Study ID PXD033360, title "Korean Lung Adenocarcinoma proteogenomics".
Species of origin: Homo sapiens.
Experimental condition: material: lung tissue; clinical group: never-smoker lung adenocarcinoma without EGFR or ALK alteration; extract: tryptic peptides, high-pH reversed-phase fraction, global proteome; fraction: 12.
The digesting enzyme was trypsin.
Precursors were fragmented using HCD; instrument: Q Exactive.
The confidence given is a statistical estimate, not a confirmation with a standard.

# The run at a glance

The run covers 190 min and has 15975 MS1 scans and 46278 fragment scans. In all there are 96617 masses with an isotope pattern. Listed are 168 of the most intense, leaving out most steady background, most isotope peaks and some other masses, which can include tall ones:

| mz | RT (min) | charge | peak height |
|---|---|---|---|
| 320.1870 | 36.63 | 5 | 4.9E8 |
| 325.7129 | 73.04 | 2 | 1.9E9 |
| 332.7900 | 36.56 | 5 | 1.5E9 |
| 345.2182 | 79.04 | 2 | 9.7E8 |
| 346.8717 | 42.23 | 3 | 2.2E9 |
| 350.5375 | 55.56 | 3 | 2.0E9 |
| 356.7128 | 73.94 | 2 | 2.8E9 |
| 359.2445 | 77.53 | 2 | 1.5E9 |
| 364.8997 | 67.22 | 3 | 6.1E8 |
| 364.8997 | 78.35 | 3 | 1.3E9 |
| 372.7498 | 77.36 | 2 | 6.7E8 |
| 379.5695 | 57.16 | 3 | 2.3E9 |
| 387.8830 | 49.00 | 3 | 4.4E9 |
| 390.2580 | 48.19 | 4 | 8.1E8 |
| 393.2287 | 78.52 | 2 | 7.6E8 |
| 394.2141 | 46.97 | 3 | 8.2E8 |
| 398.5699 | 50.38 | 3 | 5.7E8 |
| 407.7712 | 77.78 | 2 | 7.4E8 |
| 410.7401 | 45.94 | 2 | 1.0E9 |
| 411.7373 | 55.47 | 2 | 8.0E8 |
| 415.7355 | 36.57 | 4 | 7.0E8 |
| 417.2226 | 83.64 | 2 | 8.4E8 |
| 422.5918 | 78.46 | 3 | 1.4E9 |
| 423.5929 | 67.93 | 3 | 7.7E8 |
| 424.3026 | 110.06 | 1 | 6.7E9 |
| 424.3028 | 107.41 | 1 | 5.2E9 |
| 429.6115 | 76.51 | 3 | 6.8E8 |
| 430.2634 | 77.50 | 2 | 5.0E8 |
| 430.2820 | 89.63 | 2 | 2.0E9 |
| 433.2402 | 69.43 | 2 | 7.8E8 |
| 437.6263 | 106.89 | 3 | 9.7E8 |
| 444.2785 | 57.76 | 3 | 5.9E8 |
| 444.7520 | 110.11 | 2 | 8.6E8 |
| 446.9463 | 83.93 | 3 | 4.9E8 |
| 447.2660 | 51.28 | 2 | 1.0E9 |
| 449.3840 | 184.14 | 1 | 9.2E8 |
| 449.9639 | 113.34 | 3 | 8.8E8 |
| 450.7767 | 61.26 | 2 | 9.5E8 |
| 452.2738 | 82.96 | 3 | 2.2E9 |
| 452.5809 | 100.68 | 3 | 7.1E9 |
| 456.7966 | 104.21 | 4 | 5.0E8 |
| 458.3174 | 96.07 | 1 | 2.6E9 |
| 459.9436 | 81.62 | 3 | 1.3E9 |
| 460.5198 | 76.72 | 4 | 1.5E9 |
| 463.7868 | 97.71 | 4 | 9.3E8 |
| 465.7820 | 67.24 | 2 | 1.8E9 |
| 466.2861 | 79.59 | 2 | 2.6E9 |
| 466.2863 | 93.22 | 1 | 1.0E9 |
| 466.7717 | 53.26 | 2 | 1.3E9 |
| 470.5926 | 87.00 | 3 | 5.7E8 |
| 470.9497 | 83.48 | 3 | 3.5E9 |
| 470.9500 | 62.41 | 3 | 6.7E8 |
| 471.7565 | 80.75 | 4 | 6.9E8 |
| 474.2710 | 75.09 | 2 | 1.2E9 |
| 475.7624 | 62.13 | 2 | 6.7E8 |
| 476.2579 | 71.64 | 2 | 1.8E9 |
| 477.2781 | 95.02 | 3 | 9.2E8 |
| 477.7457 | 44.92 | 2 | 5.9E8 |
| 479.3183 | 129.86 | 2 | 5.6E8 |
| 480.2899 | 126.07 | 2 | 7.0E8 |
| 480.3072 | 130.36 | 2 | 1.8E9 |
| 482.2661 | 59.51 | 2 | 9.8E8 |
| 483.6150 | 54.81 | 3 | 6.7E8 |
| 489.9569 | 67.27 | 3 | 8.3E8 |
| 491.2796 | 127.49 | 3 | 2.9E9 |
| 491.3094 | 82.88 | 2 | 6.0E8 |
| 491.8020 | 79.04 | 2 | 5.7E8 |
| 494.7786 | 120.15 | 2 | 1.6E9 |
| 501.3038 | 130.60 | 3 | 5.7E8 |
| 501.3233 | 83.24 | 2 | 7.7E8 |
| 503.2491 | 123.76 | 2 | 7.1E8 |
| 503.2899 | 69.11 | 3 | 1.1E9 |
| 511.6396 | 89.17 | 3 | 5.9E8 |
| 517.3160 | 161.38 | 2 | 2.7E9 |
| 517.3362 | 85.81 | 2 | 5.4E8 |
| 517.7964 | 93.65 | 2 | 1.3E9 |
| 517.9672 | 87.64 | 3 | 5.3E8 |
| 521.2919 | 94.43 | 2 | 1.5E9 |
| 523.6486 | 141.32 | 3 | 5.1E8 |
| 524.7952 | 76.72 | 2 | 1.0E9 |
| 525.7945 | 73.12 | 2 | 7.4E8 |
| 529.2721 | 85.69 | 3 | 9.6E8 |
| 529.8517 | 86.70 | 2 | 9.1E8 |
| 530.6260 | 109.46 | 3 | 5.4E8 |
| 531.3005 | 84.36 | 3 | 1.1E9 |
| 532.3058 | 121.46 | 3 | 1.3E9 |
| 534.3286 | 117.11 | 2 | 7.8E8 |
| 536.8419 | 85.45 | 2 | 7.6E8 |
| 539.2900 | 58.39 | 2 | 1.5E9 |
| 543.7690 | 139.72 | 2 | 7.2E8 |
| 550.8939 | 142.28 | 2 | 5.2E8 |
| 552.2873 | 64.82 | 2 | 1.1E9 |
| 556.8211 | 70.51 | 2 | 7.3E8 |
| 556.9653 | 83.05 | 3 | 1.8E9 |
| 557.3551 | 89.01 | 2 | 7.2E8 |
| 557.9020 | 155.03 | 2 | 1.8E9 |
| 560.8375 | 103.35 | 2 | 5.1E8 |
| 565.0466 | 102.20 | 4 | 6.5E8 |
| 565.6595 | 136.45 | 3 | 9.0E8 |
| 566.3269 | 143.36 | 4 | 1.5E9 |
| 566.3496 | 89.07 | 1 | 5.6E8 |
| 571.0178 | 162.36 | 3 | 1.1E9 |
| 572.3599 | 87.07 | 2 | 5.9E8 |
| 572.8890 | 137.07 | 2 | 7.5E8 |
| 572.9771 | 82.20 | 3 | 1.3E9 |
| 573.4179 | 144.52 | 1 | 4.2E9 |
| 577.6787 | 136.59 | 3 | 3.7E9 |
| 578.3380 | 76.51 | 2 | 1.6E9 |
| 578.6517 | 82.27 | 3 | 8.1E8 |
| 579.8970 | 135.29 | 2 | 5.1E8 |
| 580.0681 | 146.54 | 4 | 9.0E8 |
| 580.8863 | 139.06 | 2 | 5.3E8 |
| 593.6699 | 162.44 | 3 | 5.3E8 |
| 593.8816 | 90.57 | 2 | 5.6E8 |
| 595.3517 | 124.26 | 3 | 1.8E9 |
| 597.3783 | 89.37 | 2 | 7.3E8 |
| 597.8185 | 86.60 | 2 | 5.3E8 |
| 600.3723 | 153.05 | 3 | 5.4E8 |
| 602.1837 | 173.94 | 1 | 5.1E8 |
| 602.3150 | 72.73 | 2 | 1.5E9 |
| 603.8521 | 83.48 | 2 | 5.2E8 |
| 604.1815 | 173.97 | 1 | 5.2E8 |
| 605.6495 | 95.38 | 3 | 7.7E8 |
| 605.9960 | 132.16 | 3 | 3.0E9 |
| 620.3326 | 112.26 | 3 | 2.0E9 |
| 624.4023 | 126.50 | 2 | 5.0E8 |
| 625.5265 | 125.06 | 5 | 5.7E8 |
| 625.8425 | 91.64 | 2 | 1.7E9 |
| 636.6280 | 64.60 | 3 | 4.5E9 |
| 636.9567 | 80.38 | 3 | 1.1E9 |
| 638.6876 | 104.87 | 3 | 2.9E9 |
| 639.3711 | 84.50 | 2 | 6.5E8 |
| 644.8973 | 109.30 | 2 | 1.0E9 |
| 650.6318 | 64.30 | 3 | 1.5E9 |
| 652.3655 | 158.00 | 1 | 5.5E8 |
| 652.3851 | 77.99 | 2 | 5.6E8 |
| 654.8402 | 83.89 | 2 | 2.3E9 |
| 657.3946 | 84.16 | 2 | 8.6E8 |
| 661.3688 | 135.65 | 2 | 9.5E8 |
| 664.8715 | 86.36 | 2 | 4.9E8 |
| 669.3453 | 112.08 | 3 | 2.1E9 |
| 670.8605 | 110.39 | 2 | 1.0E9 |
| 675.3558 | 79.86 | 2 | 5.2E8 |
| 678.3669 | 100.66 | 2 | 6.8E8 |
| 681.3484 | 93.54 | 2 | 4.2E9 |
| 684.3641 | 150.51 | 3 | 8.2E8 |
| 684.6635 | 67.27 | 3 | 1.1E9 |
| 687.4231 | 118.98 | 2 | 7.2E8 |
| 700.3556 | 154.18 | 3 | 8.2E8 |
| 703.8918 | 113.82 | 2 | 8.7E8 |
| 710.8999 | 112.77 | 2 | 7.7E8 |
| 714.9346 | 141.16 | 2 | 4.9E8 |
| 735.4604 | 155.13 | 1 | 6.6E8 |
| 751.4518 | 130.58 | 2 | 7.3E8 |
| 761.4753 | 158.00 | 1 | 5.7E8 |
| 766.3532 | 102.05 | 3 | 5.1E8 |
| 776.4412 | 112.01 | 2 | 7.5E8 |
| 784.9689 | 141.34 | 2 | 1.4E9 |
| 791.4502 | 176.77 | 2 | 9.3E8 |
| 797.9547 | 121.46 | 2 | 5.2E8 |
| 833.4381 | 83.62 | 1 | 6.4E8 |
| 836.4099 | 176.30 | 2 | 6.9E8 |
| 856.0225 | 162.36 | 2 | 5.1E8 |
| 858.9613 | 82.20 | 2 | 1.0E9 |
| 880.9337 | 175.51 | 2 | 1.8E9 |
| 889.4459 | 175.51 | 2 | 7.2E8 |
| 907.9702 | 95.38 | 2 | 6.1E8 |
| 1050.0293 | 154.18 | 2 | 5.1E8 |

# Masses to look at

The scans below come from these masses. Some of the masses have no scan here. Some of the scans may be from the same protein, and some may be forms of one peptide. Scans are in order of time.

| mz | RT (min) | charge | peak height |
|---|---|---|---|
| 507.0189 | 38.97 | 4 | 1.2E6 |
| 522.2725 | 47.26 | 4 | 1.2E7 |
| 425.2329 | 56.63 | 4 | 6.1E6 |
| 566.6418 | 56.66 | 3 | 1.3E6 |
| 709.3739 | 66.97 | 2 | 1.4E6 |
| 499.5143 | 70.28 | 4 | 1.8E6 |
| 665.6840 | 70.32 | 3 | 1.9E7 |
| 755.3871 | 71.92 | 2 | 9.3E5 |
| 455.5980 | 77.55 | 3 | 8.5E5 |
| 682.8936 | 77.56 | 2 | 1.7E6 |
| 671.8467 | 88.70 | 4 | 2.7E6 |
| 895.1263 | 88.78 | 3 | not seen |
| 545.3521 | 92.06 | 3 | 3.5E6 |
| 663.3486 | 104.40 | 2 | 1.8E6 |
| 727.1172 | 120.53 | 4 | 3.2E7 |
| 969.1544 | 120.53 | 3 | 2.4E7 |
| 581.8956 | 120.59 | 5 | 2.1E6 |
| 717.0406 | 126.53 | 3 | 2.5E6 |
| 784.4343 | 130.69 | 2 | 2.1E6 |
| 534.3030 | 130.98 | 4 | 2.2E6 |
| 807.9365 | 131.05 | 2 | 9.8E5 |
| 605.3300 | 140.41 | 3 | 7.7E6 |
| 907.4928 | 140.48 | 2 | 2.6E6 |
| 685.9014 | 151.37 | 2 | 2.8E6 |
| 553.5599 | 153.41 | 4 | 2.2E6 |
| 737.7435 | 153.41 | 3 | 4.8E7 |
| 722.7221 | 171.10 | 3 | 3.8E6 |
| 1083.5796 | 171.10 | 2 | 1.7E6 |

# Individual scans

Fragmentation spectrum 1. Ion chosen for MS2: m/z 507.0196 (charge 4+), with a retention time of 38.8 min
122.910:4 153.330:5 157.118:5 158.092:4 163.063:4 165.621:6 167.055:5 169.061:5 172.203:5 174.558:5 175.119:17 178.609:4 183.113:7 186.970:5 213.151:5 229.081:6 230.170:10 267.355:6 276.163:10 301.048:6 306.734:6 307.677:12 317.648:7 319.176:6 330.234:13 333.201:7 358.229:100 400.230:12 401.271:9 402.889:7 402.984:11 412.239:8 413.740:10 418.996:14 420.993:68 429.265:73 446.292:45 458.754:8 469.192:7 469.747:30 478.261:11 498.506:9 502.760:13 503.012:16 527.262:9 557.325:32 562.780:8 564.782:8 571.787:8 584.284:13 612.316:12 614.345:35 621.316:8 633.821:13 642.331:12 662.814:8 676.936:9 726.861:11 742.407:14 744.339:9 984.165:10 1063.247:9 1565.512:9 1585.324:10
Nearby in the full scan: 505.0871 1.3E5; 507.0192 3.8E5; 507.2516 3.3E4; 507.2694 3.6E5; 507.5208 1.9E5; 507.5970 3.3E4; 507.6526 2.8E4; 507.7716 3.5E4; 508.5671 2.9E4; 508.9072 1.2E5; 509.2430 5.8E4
Candidate sequences:
  (+229.16)-QAQGQVNDENRRPQR - 99%
Protein: Protein LSM14 homolog B (LSM14B, Q9BX40)
What each peak is: y1 at 175.119; y3 at 400.230; y6 2+ at 413.740; y6 3+ at 276.163; y7 2+ at 478.261; y7 3+ at 319.176; y10 2+ at 642.331; b1 at 358.229; b2 at 429.265; b3 at 557.325; b4 at 614.345; b5 at 742.407; y1-NH3 at 158.092; y7-NH3 2+ at 469.747; y8-NH3 2+ at 527.262; y9-NH3 2+ at 584.284; y10-NH3 2+ at 633.821; b2-NH3 at 412.239; b11-NH3 2+ at 726.861; a1 at 330.234; a2 at 401.271; parent-NH3 4+ at 502.760; whole tag at 230.170; parent-NH3 4+ M+1 at 503.012

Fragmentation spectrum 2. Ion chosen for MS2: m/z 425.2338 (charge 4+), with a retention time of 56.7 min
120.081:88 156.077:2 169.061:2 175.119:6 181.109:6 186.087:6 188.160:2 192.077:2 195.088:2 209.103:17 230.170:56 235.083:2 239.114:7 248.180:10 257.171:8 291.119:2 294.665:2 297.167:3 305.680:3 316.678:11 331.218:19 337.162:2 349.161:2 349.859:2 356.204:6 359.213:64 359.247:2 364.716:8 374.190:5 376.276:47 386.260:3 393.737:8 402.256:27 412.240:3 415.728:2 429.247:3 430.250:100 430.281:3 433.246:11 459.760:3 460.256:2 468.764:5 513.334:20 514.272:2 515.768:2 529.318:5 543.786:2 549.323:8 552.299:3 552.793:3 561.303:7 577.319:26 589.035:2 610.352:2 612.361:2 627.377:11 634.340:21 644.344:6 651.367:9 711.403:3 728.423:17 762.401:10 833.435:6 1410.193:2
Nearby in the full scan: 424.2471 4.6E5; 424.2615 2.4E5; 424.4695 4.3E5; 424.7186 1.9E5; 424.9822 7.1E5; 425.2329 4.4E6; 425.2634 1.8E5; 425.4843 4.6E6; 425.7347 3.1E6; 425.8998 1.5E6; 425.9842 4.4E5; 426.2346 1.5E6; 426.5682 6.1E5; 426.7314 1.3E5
Candidate sequences:
  (+229.16)-EAFGQAHTNHK(+229.16) - 99%
Protein: Protein bicaudal D homolog 2 (BICD2, Q8TD16)
What each peak is: y1 at 376.276; y2 at 513.334; y2 2+ at 257.171; y3 at 627.377; y4 at 728.423; y4 2+ at 364.716; y5 2+ at 433.246; y6 2+ at 468.764; y8 2+ at 561.303; b1 at 359.213; b2 at 430.250; b3 at 577.319; b4 at 634.340; b5 at 762.401; b6 at 833.435; y1-NH3 at 359.247; y3-NH3 at 610.352; y3-NH3 2+ at 305.680; y4-NH3 at 711.403; y4-NH3 2+ at 356.204; y6-H2O 2+ at 459.760; y6-NH3 2+ at 460.256; y8-H2O 2+ at 552.299; y8-NH3 2+ at 552.793; b2-H2O at 412.240; a1 at 331.218; a2 at 402.256; a3 at 549.323; internal AH-CO at 181.109; internal GQ at 186.087; internal AH at 209.103; internal HT at 239.114; internal QAH at 337.162; imm(F) at 120.081; whole tag at 230.170

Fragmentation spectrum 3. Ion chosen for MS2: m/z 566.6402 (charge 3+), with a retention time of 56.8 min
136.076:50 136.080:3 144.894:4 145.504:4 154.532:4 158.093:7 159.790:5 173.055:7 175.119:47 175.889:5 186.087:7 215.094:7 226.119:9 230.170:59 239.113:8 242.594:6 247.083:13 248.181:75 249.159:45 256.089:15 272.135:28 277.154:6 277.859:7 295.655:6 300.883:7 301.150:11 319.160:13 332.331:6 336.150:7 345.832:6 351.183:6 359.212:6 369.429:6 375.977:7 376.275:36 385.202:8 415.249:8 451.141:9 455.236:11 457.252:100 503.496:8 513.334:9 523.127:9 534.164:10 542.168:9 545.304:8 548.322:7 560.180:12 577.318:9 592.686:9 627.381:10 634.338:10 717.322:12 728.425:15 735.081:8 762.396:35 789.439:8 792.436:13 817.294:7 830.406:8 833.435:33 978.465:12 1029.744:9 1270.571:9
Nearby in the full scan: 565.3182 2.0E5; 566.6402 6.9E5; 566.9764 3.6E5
Same neutral mass as scan 2, at another charge and at about the same time. Shared peaks include that scan's b3, b4, b5, b6, y1, y2, y3 and y4.
Candidate sequences:
  (+229.16)-EAFGQAHTNHK(+229.16) - 99%
Protein: Protein bicaudal D homolog 2 (BICD2, Q8TD16)
What each peak is: y1 at 376.275; y2 at 513.334; y3 at 627.381; y4 at 728.425; b1 at 359.212; b3 at 577.318; b4 at 634.338; b5 at 762.396; b6 at 833.435; whole tag at 230.170

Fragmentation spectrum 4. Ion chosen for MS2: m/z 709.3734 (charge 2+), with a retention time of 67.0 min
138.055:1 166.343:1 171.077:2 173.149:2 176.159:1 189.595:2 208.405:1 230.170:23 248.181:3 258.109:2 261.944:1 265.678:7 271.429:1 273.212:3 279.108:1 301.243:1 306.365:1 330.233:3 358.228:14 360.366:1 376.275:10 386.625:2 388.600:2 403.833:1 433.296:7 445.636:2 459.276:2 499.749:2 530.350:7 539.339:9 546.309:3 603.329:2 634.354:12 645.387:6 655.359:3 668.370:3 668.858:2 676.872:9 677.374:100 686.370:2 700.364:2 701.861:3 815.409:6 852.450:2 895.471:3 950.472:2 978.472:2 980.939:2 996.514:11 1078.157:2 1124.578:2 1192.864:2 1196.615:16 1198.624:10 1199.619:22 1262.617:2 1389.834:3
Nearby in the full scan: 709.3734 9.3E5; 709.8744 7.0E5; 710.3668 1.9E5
Candidate sequences:
  (+229.16)-QTSGM(+15.99)EYK(+229.16) - 99%
Protein: Calnexin (CANX, P27824)
What each peak is: y1 at 376.275; y2 at 539.339; y4 at 815.409; b1 at 358.228; b2 at 459.276; b3 at 546.309; b4 at 603.329; y6-CH4SO at 895.471; y7-CH4SO at 996.514; b5-CH4SO at 686.370; b7-CH4SO at 978.472; a1 at 330.233; parent-CH4SO 2+ at 677.374; parent-H2O 2+ at 700.364; whole tag at 230.170

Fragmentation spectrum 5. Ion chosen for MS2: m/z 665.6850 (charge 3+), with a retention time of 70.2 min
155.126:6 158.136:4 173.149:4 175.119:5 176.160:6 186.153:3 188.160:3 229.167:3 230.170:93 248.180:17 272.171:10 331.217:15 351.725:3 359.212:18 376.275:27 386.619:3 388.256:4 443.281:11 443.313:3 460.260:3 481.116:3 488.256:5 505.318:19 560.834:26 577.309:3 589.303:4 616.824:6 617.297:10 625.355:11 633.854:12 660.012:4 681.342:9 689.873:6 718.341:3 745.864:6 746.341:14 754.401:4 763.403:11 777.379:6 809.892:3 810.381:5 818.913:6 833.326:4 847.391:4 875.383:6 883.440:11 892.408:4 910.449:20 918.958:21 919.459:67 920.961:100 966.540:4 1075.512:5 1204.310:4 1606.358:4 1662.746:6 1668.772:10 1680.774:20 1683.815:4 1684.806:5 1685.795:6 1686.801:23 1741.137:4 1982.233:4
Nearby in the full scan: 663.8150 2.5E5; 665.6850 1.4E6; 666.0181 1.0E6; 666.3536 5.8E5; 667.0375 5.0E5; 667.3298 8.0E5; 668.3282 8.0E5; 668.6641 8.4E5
Candidate sequences:
  (+229.16)-EEEEEK(+229.16)EEEK(+229.16) - 99%
Protein: Calnexin (CANX, P27824)
What each peak is: y1 at 376.275; y2 at 505.318; y4 at 763.403; y5 2+ at 560.834; y6 2+ at 625.355; y7 2+ at 689.873; y8 2+ at 754.401; y9 2+ at 818.913; b1 at 359.212; b2 at 488.256; b3 at 617.297; b4 at 746.341; b5 at 875.383; b6 2+ at 616.824; b7 2+ at 681.342; b8 2+ at 745.864; b9 2+ at 810.381; a1 at 331.217; a2 at 460.260; a3 at 589.303; a4 at 718.341; a5 at 847.391; parent-NH3 3+ at 660.012; whole tag at 230.170

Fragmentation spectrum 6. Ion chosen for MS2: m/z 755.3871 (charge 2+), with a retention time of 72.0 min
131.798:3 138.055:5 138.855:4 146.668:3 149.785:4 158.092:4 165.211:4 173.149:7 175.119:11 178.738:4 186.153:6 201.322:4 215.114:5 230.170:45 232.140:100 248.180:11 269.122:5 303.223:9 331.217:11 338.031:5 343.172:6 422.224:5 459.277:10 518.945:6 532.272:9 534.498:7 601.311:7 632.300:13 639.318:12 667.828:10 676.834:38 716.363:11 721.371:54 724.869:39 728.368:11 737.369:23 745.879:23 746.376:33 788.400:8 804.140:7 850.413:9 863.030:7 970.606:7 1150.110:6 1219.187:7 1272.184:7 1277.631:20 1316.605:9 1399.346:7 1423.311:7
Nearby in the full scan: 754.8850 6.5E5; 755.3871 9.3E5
Candidate sequences:
  (+229.16)-TQFDEGRVDGR as its M+1 isotope - 99%
Protein: Liprin-beta-1 (PPFIBP1, Q86W92)
What each peak is: y1 at 175.119; y2 at 232.140; y7 at 788.400; b1 at 331.217; b2 at 459.277; b4 at 721.371; b5 at 850.413; b7 2+ at 532.272; b9 at 1277.631; b9 2+ at 639.318; b10 2+ at 667.828; y1-NH3 at 158.092; y2-NH3 at 215.114; a1 at 303.223; parent-H2O 2+ at 745.879; parent-NH3 2+ at 746.376; internal EGR at 343.172; whole tag at 230.170

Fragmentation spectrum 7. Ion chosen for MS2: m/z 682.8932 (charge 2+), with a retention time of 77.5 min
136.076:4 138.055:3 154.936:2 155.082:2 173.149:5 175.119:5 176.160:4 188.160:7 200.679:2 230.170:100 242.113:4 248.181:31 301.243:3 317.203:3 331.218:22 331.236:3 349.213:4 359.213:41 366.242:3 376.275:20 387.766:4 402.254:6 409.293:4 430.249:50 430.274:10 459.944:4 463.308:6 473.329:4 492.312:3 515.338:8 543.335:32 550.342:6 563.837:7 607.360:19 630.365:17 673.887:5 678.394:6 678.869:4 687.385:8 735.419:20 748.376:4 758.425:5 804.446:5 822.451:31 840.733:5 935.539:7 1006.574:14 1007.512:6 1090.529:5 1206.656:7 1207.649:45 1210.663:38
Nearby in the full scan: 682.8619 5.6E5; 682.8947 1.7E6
Candidate sequences:
  (+229.16)-EALSGAGSSK(+229.16) - 99%
Protein: Chromodomain-helicase-DNA-binding protein 1 (CHD1, O14646)
What each peak is: y1 at 376.275; y2 at 463.308; y3 at 550.342; y4 at 607.360; y5 at 678.394; y6 at 735.419; y7 at 822.451; y8 at 935.539; y9 at 1006.574; b1 at 359.213; b2 at 430.249; b3 at 543.335; b4 at 630.365; b5 at 687.385; b6 at 758.425; y7-H2O at 804.446; a1 at 331.218; a2 at 402.254; a3 at 515.338; parent-H2O 2+ at 673.887; whole tag at 230.170

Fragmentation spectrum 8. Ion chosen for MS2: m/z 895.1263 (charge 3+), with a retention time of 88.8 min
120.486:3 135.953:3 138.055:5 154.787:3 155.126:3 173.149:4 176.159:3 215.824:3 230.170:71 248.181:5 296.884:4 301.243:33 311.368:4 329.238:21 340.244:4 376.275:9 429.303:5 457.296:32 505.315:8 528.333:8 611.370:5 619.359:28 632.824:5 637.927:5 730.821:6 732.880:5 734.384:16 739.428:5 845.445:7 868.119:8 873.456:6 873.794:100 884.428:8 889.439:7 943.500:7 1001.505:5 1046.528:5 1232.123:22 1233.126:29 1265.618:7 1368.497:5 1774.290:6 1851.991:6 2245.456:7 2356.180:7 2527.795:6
Candidate sequences:
  (+229.16)-VQAM(+15.99)QISSEK(+229.16)EEDDNEK(+229.16) - 99%
Protein: Protein CDV3 homolog (CDV3, Q9UKY7)
What each peak is: y1 at 376.275; y2 at 505.315; y3 at 619.359; y4 at 734.384; y8 2+ at 732.880; y11 2+ at 884.428; b1 at 329.238; b2 at 457.296; b3 at 528.333; b4-CH4SO at 611.370; b5-CH4SO at 739.428; a1 at 301.243; a2 at 429.303; parent-CH4SO 3+ at 873.794; whole tag at 230.170

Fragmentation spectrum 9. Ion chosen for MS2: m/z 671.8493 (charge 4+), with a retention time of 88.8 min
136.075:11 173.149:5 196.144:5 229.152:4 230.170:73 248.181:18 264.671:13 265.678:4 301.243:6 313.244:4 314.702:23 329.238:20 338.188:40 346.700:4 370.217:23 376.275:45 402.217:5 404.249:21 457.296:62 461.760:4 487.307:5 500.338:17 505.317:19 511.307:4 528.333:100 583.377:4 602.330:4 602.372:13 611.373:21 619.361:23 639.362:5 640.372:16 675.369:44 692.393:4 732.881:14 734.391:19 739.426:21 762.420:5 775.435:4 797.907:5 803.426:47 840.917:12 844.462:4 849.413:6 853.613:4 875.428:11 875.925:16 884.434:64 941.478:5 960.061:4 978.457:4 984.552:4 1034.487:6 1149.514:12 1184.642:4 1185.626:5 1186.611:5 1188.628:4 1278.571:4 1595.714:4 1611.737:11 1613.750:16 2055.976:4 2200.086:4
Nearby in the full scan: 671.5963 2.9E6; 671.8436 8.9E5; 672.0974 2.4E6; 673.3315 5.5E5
Candidate sequences:
  (+229.16)-VQAM(+15.99)QISSEK(+229.16)EEDDNEK(+229.16) as its M+1 isotope - 99%
Protein: Protein CDV3 homolog (CDV3, Q9UKY7)
What each peak is: y1 at 376.275; y2 at 505.317; y3 at 619.361; y4 at 734.391; y5 at 849.413; y6 at 978.457; y8 2+ at 732.881; y10 2+ at 840.917; y11 2+ at 884.434; b1 at 329.238; b2 at 457.296; b3 at 528.333; b4 at 675.369; b5 at 803.426; y2-H2O at 487.307; y3-NH3 at 602.330; y11-H2O 2+ at 875.428; y11-NH3 2+ at 875.925; b3-NH3 at 511.307; b4-CH4SO at 611.373; b5-CH4SO at 739.426; b11-H2O 2+ at 844.462; a1 at 301.243; a3 at 500.338; a5 at 775.435; whole tag at 230.170

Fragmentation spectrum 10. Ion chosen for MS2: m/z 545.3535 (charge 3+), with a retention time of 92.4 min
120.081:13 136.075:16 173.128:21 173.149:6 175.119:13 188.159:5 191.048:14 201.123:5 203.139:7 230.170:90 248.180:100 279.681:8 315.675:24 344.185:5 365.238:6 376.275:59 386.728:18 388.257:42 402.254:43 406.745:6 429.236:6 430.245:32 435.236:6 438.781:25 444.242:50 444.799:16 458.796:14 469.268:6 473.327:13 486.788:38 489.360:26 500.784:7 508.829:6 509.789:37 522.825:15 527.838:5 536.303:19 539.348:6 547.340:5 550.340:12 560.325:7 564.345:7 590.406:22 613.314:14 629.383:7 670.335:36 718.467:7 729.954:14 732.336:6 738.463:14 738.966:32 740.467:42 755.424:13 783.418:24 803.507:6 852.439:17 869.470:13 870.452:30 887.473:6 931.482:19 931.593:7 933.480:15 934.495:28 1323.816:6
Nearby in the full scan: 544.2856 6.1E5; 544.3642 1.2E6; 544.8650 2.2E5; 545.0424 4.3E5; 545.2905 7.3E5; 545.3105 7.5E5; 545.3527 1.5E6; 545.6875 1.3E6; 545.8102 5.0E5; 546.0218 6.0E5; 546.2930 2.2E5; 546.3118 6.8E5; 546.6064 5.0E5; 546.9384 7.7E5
Candidate sequences:
  (+229.16)-K(+229.16)SEIQTLK(+229.16) - 99%
Protein: E3 ubiquitin/ISG15 ligase TRIM25 (TRIM25, Q14258)
What each peak is: y1 at 376.275; y2 at 489.360; y3 at 590.406; y4 at 718.467; b3 at 803.507; b3 2+ at 402.254; b4 2+ at 458.796; b5 2+ at 522.825; b6-H2O 2+ at 564.345; parent-H2O 3+ at 539.348; whole tag at 230.170

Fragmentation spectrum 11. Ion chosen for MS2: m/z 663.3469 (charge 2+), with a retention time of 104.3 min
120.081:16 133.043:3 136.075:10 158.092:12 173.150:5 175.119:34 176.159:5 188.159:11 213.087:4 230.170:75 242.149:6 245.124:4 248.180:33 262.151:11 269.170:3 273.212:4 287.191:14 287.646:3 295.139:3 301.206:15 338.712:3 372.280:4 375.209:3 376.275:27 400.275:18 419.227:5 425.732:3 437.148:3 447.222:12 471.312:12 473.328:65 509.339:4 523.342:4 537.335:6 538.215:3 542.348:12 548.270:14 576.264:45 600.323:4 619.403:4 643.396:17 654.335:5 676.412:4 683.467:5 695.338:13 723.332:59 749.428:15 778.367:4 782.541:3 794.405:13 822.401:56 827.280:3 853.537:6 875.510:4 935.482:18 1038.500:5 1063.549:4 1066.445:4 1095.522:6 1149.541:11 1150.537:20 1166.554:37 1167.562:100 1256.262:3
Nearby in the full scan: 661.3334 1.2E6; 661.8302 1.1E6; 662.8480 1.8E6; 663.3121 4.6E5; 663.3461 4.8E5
Candidate sequences:
  (+229.16)-GC(+57.02)EFVLQSR as its M+1 isotope - 99%
Protein: Calcium-activated chloride channel regulator 1 (CLCA1, A8K7I4)
What each peak is: y1 at 175.119; y2 at 262.151; y6 at 749.428; y8 at 1038.500; b1 at 287.191; b2 at 447.222; b3 at 576.264; b4 at 723.332; b5 at 822.401; b6 at 935.482; b7 at 1063.549; y1-NH3 at 158.092; y2-NH3 at 245.124; a2 at 419.227; a3 at 548.270; a4 at 695.338; a5 at 794.405; parent-NH3 2+ at 654.335; internal C(+57.02)EF at 437.148; imm(F) at 120.081; imm(C(cam)) at 133.043; whole tag at 230.170

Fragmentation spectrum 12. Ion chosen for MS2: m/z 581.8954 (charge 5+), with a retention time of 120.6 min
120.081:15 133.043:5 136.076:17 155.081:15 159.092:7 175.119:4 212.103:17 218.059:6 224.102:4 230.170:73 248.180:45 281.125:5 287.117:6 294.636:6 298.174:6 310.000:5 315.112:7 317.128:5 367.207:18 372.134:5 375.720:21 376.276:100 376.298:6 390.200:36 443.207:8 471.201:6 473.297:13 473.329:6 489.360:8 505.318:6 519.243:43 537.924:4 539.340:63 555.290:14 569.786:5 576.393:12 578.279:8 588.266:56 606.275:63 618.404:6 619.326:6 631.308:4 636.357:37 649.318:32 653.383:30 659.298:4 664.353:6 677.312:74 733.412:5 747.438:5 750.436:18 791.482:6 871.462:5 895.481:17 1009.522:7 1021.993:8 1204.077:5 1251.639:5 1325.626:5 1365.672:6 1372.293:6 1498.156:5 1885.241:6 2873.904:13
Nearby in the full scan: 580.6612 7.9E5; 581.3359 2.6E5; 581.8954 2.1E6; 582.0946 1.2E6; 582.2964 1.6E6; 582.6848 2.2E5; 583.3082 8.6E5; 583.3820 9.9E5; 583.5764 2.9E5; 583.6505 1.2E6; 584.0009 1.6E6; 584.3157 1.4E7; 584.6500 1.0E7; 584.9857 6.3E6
Candidate sequences:
  (+229.16)-C(+57.02)ESAPGC(+57.02)GVWQRPVIDNPNYK(+229.16) - 90%
Protein: Calnexin (CANX, P27824)
What each peak is: y1 at 376.276; y2 at 539.340; y3 at 653.383; y4 at 750.436; y4 2+ at 375.720; b1 at 390.200; b2 at 519.243; b3 at 606.275; b4 at 677.312; y3-NH3 at 636.357; y4-NH3 at 733.412; y4-NH3 2+ at 367.207; y12-NH3 2+ at 871.462; b3-H2O at 588.266; b4-H2O at 659.298; a3 at 578.279; a4 at 649.318; internal PG at 155.081; internal NP at 212.103; internal GC(+57.02) at 218.059; internal PGC(+57.02) at 315.112; internal C(+57.02)GV at 317.128; internal PGC(+57.02)G at 372.134; internal PGC(+57.02)GV at 471.201; imm(C(cam)) at 133.043; imm(Y) at 136.076; imm(W) at 159.092; whole tag at 230.170

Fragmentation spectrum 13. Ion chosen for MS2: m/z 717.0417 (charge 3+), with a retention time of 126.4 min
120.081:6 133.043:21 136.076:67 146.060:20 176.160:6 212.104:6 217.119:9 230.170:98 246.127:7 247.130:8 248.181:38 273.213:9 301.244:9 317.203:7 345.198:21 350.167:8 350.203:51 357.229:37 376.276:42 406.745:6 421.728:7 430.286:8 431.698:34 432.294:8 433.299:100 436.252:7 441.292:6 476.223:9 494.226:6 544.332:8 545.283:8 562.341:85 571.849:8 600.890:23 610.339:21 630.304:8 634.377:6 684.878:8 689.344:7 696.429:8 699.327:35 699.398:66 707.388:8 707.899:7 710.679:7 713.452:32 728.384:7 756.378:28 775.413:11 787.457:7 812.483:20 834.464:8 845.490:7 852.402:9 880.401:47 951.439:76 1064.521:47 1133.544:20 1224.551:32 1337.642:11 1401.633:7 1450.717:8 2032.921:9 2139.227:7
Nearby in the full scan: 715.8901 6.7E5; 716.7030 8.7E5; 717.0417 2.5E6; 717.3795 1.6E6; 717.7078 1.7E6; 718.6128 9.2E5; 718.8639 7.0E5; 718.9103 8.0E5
Candidate sequences:
  (+229.16)-DNNGSYALC(+57.02)LLHEGK(+229.16) - 99%
Protein: Tyrosine-protein kinase SYK (SYK, P43405)
What each peak is: y1 at 376.276; y2 at 433.299; y3 at 562.341; y4 at 699.398; y4 2+ at 350.203; y5 at 812.483; y5 2+ at 406.745; b1 at 345.198; b4 at 630.304; b6 at 880.401; b7 at 951.439; b8 at 1064.521; b9 at 1224.551; b10 at 1337.642; b11 at 1450.717; y3-H2O at 544.332; b5-H2O at 699.327; a1 at 317.203; a3 at 545.283; a6 at 852.402; imm(C(cam)) at 133.043; imm(Y) at 136.076; whole tag at 230.170

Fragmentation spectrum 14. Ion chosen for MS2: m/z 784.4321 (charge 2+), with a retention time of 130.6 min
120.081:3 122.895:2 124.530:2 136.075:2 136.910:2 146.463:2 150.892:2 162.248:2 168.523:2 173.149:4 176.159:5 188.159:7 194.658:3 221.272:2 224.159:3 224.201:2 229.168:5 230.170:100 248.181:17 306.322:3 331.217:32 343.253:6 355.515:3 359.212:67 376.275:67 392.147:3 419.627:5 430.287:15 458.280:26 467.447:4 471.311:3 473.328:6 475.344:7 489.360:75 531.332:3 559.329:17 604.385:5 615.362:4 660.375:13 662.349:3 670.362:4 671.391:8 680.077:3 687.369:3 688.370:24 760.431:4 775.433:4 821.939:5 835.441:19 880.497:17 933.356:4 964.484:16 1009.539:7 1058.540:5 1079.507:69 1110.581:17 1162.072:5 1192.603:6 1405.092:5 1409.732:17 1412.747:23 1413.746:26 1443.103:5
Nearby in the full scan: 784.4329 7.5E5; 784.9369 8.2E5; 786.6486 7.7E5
Candidate sequences:
  (+229.16)-EVTEFEDIK(+229.16) - 99%
Protein: Protein SET (SET, Q01105) (or a close relative)
What each peak is: y1 at 376.275; y2 at 489.360; y3 at 604.385; y5 at 880.497; y6 at 1009.539; y7 at 1110.581; b1 at 359.212; b2 at 458.280; b3 at 559.329; b4 at 688.370; b5 at 835.441; b6 at 964.484; b7 at 1079.507; b8 at 1192.603; b4-H2O at 670.362; a1 at 331.217; a2 at 430.287; a3 at 531.332; a4 at 660.375; parent-H2O 2+ at 775.433; internal FED at 392.147; imm(F) at 120.081; whole tag at 230.170

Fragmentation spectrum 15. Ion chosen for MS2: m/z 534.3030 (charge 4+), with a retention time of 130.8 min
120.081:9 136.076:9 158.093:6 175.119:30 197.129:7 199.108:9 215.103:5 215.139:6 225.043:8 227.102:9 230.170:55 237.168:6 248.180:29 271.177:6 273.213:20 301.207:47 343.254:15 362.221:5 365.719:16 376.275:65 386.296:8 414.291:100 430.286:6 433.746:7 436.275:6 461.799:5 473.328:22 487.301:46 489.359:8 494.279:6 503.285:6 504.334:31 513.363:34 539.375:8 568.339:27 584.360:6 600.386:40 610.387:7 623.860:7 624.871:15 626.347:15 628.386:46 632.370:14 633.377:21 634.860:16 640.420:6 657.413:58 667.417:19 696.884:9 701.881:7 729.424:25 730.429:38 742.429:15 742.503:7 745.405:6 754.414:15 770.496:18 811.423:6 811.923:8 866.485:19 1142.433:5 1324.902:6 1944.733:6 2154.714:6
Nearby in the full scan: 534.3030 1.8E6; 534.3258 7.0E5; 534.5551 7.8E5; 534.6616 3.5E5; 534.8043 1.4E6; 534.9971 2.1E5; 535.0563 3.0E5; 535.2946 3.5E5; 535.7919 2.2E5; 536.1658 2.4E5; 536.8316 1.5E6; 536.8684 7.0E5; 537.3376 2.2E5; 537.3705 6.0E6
Candidate sequences:
  (+229.16)-ALVDNEQLRHELAQLR - 99%
Protein: Huntingtin-interacting protein 1-related protein (HIP1R, O75146)
What each peak is: y1 at 175.119; y4 at 487.301; y5 at 600.386; y6 at 729.424; y7 at 866.485; y7 2+ at 433.746; y9 2+ at 568.339; y10 2+ at 632.370; y11 2+ at 696.884; y13 2+ at 811.423; b1 at 301.207; b2 at 414.291; b3 at 513.363; b4 at 628.386; b5 at 742.429; b9 2+ at 634.860; y1-NH3 at 158.093; y2-NH3 at 271.177; y8-NH3 2+ at 503.285; y10-NH3 2+ at 623.860; y12-NH3 2+ at 745.405; b9-NH3 2+ at 626.347; a1 at 273.213; a2 at 386.296; internal VD at 215.103; whole tag at 230.170; y13 2+ M+1 at 811.923

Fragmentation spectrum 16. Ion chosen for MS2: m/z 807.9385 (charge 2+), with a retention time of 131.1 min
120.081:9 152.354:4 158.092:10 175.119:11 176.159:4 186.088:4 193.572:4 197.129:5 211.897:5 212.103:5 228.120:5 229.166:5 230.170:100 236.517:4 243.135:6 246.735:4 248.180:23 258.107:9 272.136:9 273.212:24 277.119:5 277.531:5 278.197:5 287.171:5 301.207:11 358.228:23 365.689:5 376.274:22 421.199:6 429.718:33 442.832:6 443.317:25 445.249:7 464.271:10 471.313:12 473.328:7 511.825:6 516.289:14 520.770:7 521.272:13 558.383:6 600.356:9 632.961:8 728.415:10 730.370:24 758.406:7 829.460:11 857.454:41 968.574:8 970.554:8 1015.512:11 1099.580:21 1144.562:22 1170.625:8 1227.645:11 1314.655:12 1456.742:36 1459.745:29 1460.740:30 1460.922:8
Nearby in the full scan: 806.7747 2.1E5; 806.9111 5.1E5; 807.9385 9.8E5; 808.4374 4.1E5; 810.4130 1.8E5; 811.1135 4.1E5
Candidate sequences:
  (+229.16)-AGLEQELEAGVGGR - 99%
Protein: Protein arginine N-methyltransferase 6 (PRMT6, Q96LA8)
What each peak is: y1 at 175.119; y5 at 445.249; y6 at 516.289; y8 at 758.406; y10 at 1015.512; y11 at 1144.562; y13 at 1314.655; b1 at 301.207; b2 at 358.228; b3 at 471.313; b4 at 600.356; b5 at 728.415; b6 at 857.454; b7 at 970.554; b8 at 1099.580; b9 at 1170.625; b10 at 1227.645; y1-NH3 at 158.092; y3-NH3 at 272.136; a1 at 273.212; a3 at 443.317; a6 at 829.460; internal EAG at 258.107; whole tag at 230.170

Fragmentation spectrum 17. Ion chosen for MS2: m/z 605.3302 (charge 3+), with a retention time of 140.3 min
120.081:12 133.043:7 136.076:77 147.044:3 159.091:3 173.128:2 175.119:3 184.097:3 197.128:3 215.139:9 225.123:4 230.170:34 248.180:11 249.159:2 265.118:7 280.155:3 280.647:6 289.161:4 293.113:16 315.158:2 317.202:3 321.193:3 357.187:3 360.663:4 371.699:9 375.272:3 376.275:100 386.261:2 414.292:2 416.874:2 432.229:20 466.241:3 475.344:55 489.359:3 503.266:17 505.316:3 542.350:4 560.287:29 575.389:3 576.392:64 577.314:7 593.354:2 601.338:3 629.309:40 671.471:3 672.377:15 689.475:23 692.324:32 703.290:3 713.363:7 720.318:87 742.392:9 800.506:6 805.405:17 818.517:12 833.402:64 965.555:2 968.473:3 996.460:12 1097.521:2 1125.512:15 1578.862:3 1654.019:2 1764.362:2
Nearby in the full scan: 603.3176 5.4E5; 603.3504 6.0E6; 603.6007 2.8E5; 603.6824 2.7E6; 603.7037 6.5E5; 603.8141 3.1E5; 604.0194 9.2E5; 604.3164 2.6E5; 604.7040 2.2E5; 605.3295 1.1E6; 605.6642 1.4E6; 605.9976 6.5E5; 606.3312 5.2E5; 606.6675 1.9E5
Candidate sequences:
  (+229.16)-SDAGC(+57.02)LYELTVK(+229.16) - 99%
Protein: F-box only protein 2 (FBXO2, Q9UK22)
What each peak is: y1 at 376.275; y2 at 475.344; y3 at 576.392; y4 at 689.475; y5 at 818.517; b1 at 317.202; b2 at 432.229; b3 at 503.266; b4 at 560.287; b5 at 720.318; b6 at 833.402; b7 at 996.460; b8 at 1125.512; y4-H2O at 671.471; y5-H2O at 800.506; a5 at 692.324; a6 at 805.405; a7 at 968.473; internal LT-H2O at 197.128; internal LT at 215.139; internal YE-CO at 265.118; internal YE at 293.113; imm(C(cam)) at 133.043; imm(Y) at 136.076; whole tag at 230.170

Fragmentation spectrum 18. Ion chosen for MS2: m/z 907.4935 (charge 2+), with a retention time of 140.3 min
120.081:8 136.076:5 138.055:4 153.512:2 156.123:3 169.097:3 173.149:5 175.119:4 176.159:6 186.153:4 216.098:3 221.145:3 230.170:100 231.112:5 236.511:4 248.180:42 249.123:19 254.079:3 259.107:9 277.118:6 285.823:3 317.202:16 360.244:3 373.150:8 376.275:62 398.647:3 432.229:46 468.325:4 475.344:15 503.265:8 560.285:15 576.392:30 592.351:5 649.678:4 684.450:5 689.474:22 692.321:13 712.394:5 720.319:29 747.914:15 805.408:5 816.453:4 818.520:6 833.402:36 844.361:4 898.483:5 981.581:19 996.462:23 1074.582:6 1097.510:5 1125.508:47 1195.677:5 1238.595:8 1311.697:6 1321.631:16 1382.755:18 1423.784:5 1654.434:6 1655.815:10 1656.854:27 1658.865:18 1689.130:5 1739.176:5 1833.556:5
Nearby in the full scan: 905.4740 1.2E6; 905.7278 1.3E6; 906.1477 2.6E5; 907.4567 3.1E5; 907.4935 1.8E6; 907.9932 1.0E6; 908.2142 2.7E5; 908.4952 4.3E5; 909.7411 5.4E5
The same neutral mass as scan 17, in a different charge state and at about the same time. The peaks in common include that scan's b6, b7, b8, y1, y2, y3, y4 and y5.
Candidate sequences:
  (+229.16)-SDAGC(+57.02)LYELTVK(+229.16) - 99%
Protein: F-box only protein 2 (FBXO2, Q9UK22)
What each peak is: y1 at 376.275; y2 at 475.344; y3 at 576.392; y4 at 689.474; y5 at 818.520; y6 at 981.581; y10 at 1382.755; b1 at 317.202; b2 at 432.229; b3 at 503.265; b4 at 560.285; b5 at 720.319; b6 at 833.402; b7 at 996.462; b8 at 1125.508; b9 at 1238.595; b10-H2O at 1321.631; a5 at 692.321; a6 at 805.408; a8 at 1097.510; parent-H2O 2+ at 898.483; imm(Y) at 136.076; whole tag at 230.170

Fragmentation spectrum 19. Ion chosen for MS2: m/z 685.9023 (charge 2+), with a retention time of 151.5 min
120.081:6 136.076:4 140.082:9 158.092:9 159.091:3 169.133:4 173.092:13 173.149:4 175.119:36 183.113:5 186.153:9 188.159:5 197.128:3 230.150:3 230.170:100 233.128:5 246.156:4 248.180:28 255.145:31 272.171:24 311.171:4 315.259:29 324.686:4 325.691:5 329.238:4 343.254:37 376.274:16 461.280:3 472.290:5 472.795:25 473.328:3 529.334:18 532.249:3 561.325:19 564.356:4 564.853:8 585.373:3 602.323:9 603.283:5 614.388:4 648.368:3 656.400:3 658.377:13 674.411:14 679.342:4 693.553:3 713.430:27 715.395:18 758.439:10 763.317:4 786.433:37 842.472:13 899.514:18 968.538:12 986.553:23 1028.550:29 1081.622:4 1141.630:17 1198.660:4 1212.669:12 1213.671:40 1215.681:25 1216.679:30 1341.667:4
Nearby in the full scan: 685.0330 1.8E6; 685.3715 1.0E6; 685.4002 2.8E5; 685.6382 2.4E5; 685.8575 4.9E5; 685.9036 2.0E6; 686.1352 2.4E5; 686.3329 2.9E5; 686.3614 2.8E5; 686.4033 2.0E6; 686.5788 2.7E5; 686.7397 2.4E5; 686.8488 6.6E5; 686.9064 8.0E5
Candidate sequences:
  (+229.16)-LWEGAISIPR - 99%
Protein: Tripartite motif-containing protein 14 (TRIM14, Q14142)
What each peak is: y1 at 175.119; y2 at 272.171; y4 at 472.290; y5 at 585.373; y7 at 713.430; y8 at 842.472; y9 at 1028.550; b1 at 343.254; b2 at 529.334; b3 at 658.377; b4 at 715.395; b5 at 786.433; b6 at 899.514; b7 at 986.553; y1-NH3 at 158.092; y2-NH3 at 255.145; b7-H2O at 968.538; b8-H2O at 1081.622; a1 at 315.259; a5 at 758.439; imm(W) at 159.091; whole tag at 230.170

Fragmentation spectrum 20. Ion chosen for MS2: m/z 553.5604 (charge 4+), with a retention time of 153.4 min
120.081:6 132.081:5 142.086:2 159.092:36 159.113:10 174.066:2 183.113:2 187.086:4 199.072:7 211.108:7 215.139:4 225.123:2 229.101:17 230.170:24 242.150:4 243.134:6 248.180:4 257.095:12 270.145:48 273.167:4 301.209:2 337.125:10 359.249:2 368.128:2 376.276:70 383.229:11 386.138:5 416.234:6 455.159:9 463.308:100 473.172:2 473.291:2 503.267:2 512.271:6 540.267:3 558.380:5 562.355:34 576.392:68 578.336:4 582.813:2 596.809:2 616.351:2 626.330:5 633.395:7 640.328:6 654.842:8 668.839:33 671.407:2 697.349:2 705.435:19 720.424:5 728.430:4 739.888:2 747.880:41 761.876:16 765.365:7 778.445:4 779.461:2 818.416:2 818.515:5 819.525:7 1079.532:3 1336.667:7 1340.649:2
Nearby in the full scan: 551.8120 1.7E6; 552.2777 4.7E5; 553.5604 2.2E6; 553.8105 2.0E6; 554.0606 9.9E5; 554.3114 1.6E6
Candidate sequences:
  (+229.16)-ADSFDRGTLSGWILSK(+229.16) - 99%
Protein: Calnexin (CANX, P27824)
What each peak is: y1 at 376.276; y2 at 463.308; y3 at 576.392; b1 at 301.209; b2 at 416.234; b3 at 503.267; b5 at 765.365; b8 at 1079.532; b8 2+ at 540.267; b9 2+ at 596.809; b10 2+ at 640.328; b11 at 1336.667; b11 2+ at 668.839; b12 2+ at 761.876; b13 2+ at 818.416; y1-NH3 at 359.249; y3-H2O at 558.380; internal TL at 215.139; imm(F) at 120.081; imm(W) at 159.092; whole tag at 230.170

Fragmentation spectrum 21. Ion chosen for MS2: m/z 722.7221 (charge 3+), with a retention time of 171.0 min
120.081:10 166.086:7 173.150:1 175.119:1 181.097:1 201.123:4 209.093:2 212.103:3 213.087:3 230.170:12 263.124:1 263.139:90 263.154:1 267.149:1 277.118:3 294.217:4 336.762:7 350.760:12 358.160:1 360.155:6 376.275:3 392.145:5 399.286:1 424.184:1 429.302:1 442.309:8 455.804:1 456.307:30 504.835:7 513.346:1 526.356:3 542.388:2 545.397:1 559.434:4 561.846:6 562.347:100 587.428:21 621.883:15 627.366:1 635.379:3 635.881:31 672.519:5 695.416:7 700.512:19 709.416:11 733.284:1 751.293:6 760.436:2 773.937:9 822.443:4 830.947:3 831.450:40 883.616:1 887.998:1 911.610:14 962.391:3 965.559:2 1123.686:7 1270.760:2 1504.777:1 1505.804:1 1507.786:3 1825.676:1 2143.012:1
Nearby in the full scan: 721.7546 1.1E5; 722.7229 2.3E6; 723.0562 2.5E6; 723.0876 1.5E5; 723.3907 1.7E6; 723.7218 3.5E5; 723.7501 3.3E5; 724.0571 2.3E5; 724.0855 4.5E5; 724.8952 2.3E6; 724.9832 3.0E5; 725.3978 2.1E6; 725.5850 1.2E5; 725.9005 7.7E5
Candidate sequences:
  (+229.16)-K(+229.16)IPNPDFFEDLEPF - 99%
Protein: Calnexin (CANX, P27824)
What each peak is: y1 at 166.086; y2 at 263.139; b1 at 587.428; b1 2+ at 294.217; b2 at 700.512; b2 2+ at 350.760; b3 2+ at 399.286; b4 at 911.610; b4 2+ at 456.307; b5 2+ at 504.835; b6 at 1123.686; b6 2+ at 562.347; b7 at 1270.760; b7 2+ at 635.881; b8 2+ at 709.416; b9 2+ at 773.937; b10 2+ at 831.450; b11 2+ at 887.998; b7-NH3 2+ at 627.366; b10-H2O 2+ at 822.443; a1 at 559.434; a2 at 672.519; a4 at 883.616; internal PN at 212.103; internal PD at 213.087; internal FE at 277.118; internal EDL at 358.160; internal PDF at 360.155; internal FED at 392.145; internal FFE at 424.184; internal PDFFED at 751.293; imm(F) at 120.081; whole tag at 230.170

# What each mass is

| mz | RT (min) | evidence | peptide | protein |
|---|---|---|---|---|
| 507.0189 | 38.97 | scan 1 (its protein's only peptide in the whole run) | (+229.16)-QAQGQVNDENRRPQR | LSM14B (rests on one peptide) |
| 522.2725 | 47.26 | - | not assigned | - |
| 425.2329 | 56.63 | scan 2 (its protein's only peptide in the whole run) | (+229.16)-EAFGQAHTNHK(+229.16) | BICD2 (rests on one peptide) |
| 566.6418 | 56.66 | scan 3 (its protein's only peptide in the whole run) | (+229.16)-EAFGQAHTNHK(+229.16) | BICD2 (rests on one peptide) |
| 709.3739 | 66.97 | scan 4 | (+229.16)-QTSGM(+15.99)EYK(+229.16) | CANX |
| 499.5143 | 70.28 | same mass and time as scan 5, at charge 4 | (+229.16)-EEEEEK(+229.16)EEEK(+229.16) | CANX |
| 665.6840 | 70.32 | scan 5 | (+229.16)-EEEEEK(+229.16)EEEK(+229.16) | CANX |
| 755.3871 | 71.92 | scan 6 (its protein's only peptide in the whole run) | (+229.16)-TQFDEGRVDGR as its M+1 isotope | PPFIBP1 (rests on one peptide) |
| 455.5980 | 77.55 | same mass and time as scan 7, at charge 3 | (+229.16)-EALSGAGSSK(+229.16) | CHD1 |
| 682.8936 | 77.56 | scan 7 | (+229.16)-EALSGAGSSK(+229.16) | CHD1 |
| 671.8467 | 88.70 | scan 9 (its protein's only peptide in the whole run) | (+229.16)-VQAM(+15.99)QISSEK(+229.16)EEDDNEK(+229.16) as its M+1 isotope | CDV3 (rests on one peptide) |
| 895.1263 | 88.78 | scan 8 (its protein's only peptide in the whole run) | (+229.16)-VQAM(+15.99)QISSEK(+229.16)EEDDNEK(+229.16) | CDV3 (rests on one peptide) |
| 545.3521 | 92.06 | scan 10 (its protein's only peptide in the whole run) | (+229.16)-K(+229.16)SEIQTLK(+229.16) | TRIM25 (rests on one peptide) |
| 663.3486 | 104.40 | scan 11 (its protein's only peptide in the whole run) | (+229.16)-GC(+57.02)EFVLQSR as its M+1 isotope | CLCA1 (rests on one peptide) |
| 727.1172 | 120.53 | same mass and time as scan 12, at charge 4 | (+229.16)-C(+57.02)ESAPGC(+57.02)GVWQRPVIDNPNYK(+229.16) | CANX |
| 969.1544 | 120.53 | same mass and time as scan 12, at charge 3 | (+229.16)-C(+57.02)ESAPGC(+57.02)GVWQRPVIDNPNYK(+229.16) | CANX |
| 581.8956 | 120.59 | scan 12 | (+229.16)-C(+57.02)ESAPGC(+57.02)GVWQRPVIDNPNYK(+229.16) | CANX |
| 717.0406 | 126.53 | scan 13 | (+229.16)-DNNGSYALC(+57.02)LLHEGK(+229.16) | SYK |
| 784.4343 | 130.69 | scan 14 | (+229.16)-EVTEFEDIK(+229.16) | SET (or a close relative) |
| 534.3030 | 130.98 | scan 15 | (+229.16)-ALVDNEQLRHELAQLR | HIP1R |
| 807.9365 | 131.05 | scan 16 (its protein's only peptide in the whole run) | (+229.16)-AGLEQELEAGVGGR | PRMT6 (rests on one peptide) |
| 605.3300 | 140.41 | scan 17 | (+229.16)-SDAGC(+57.02)LYELTVK(+229.16) | FBXO2 |
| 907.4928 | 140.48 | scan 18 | (+229.16)-SDAGC(+57.02)LYELTVK(+229.16) | FBXO2 |
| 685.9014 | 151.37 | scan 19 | (+229.16)-LWEGAISIPR | TRIM14 |
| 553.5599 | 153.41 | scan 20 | (+229.16)-ADSFDRGTLSGWILSK(+229.16) | CANX |
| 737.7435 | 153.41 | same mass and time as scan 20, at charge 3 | (+229.16)-ADSFDRGTLSGWILSK(+229.16) | CANX |
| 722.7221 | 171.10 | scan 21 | (+229.16)-K(+229.16)IPNPDFFEDLEPF | CANX |
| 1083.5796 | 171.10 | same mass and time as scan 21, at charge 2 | (+229.16)-K(+229.16)IPNPDFFEDLEPF | CANX |

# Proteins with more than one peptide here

- Scans 4, 5, 12, 20 and 21: 5 peptides of Calnexin (CANX, P27824). These scans cover residues 72-87, 360-380, 401-414, 508-515 and 526-535 of its 592 residues.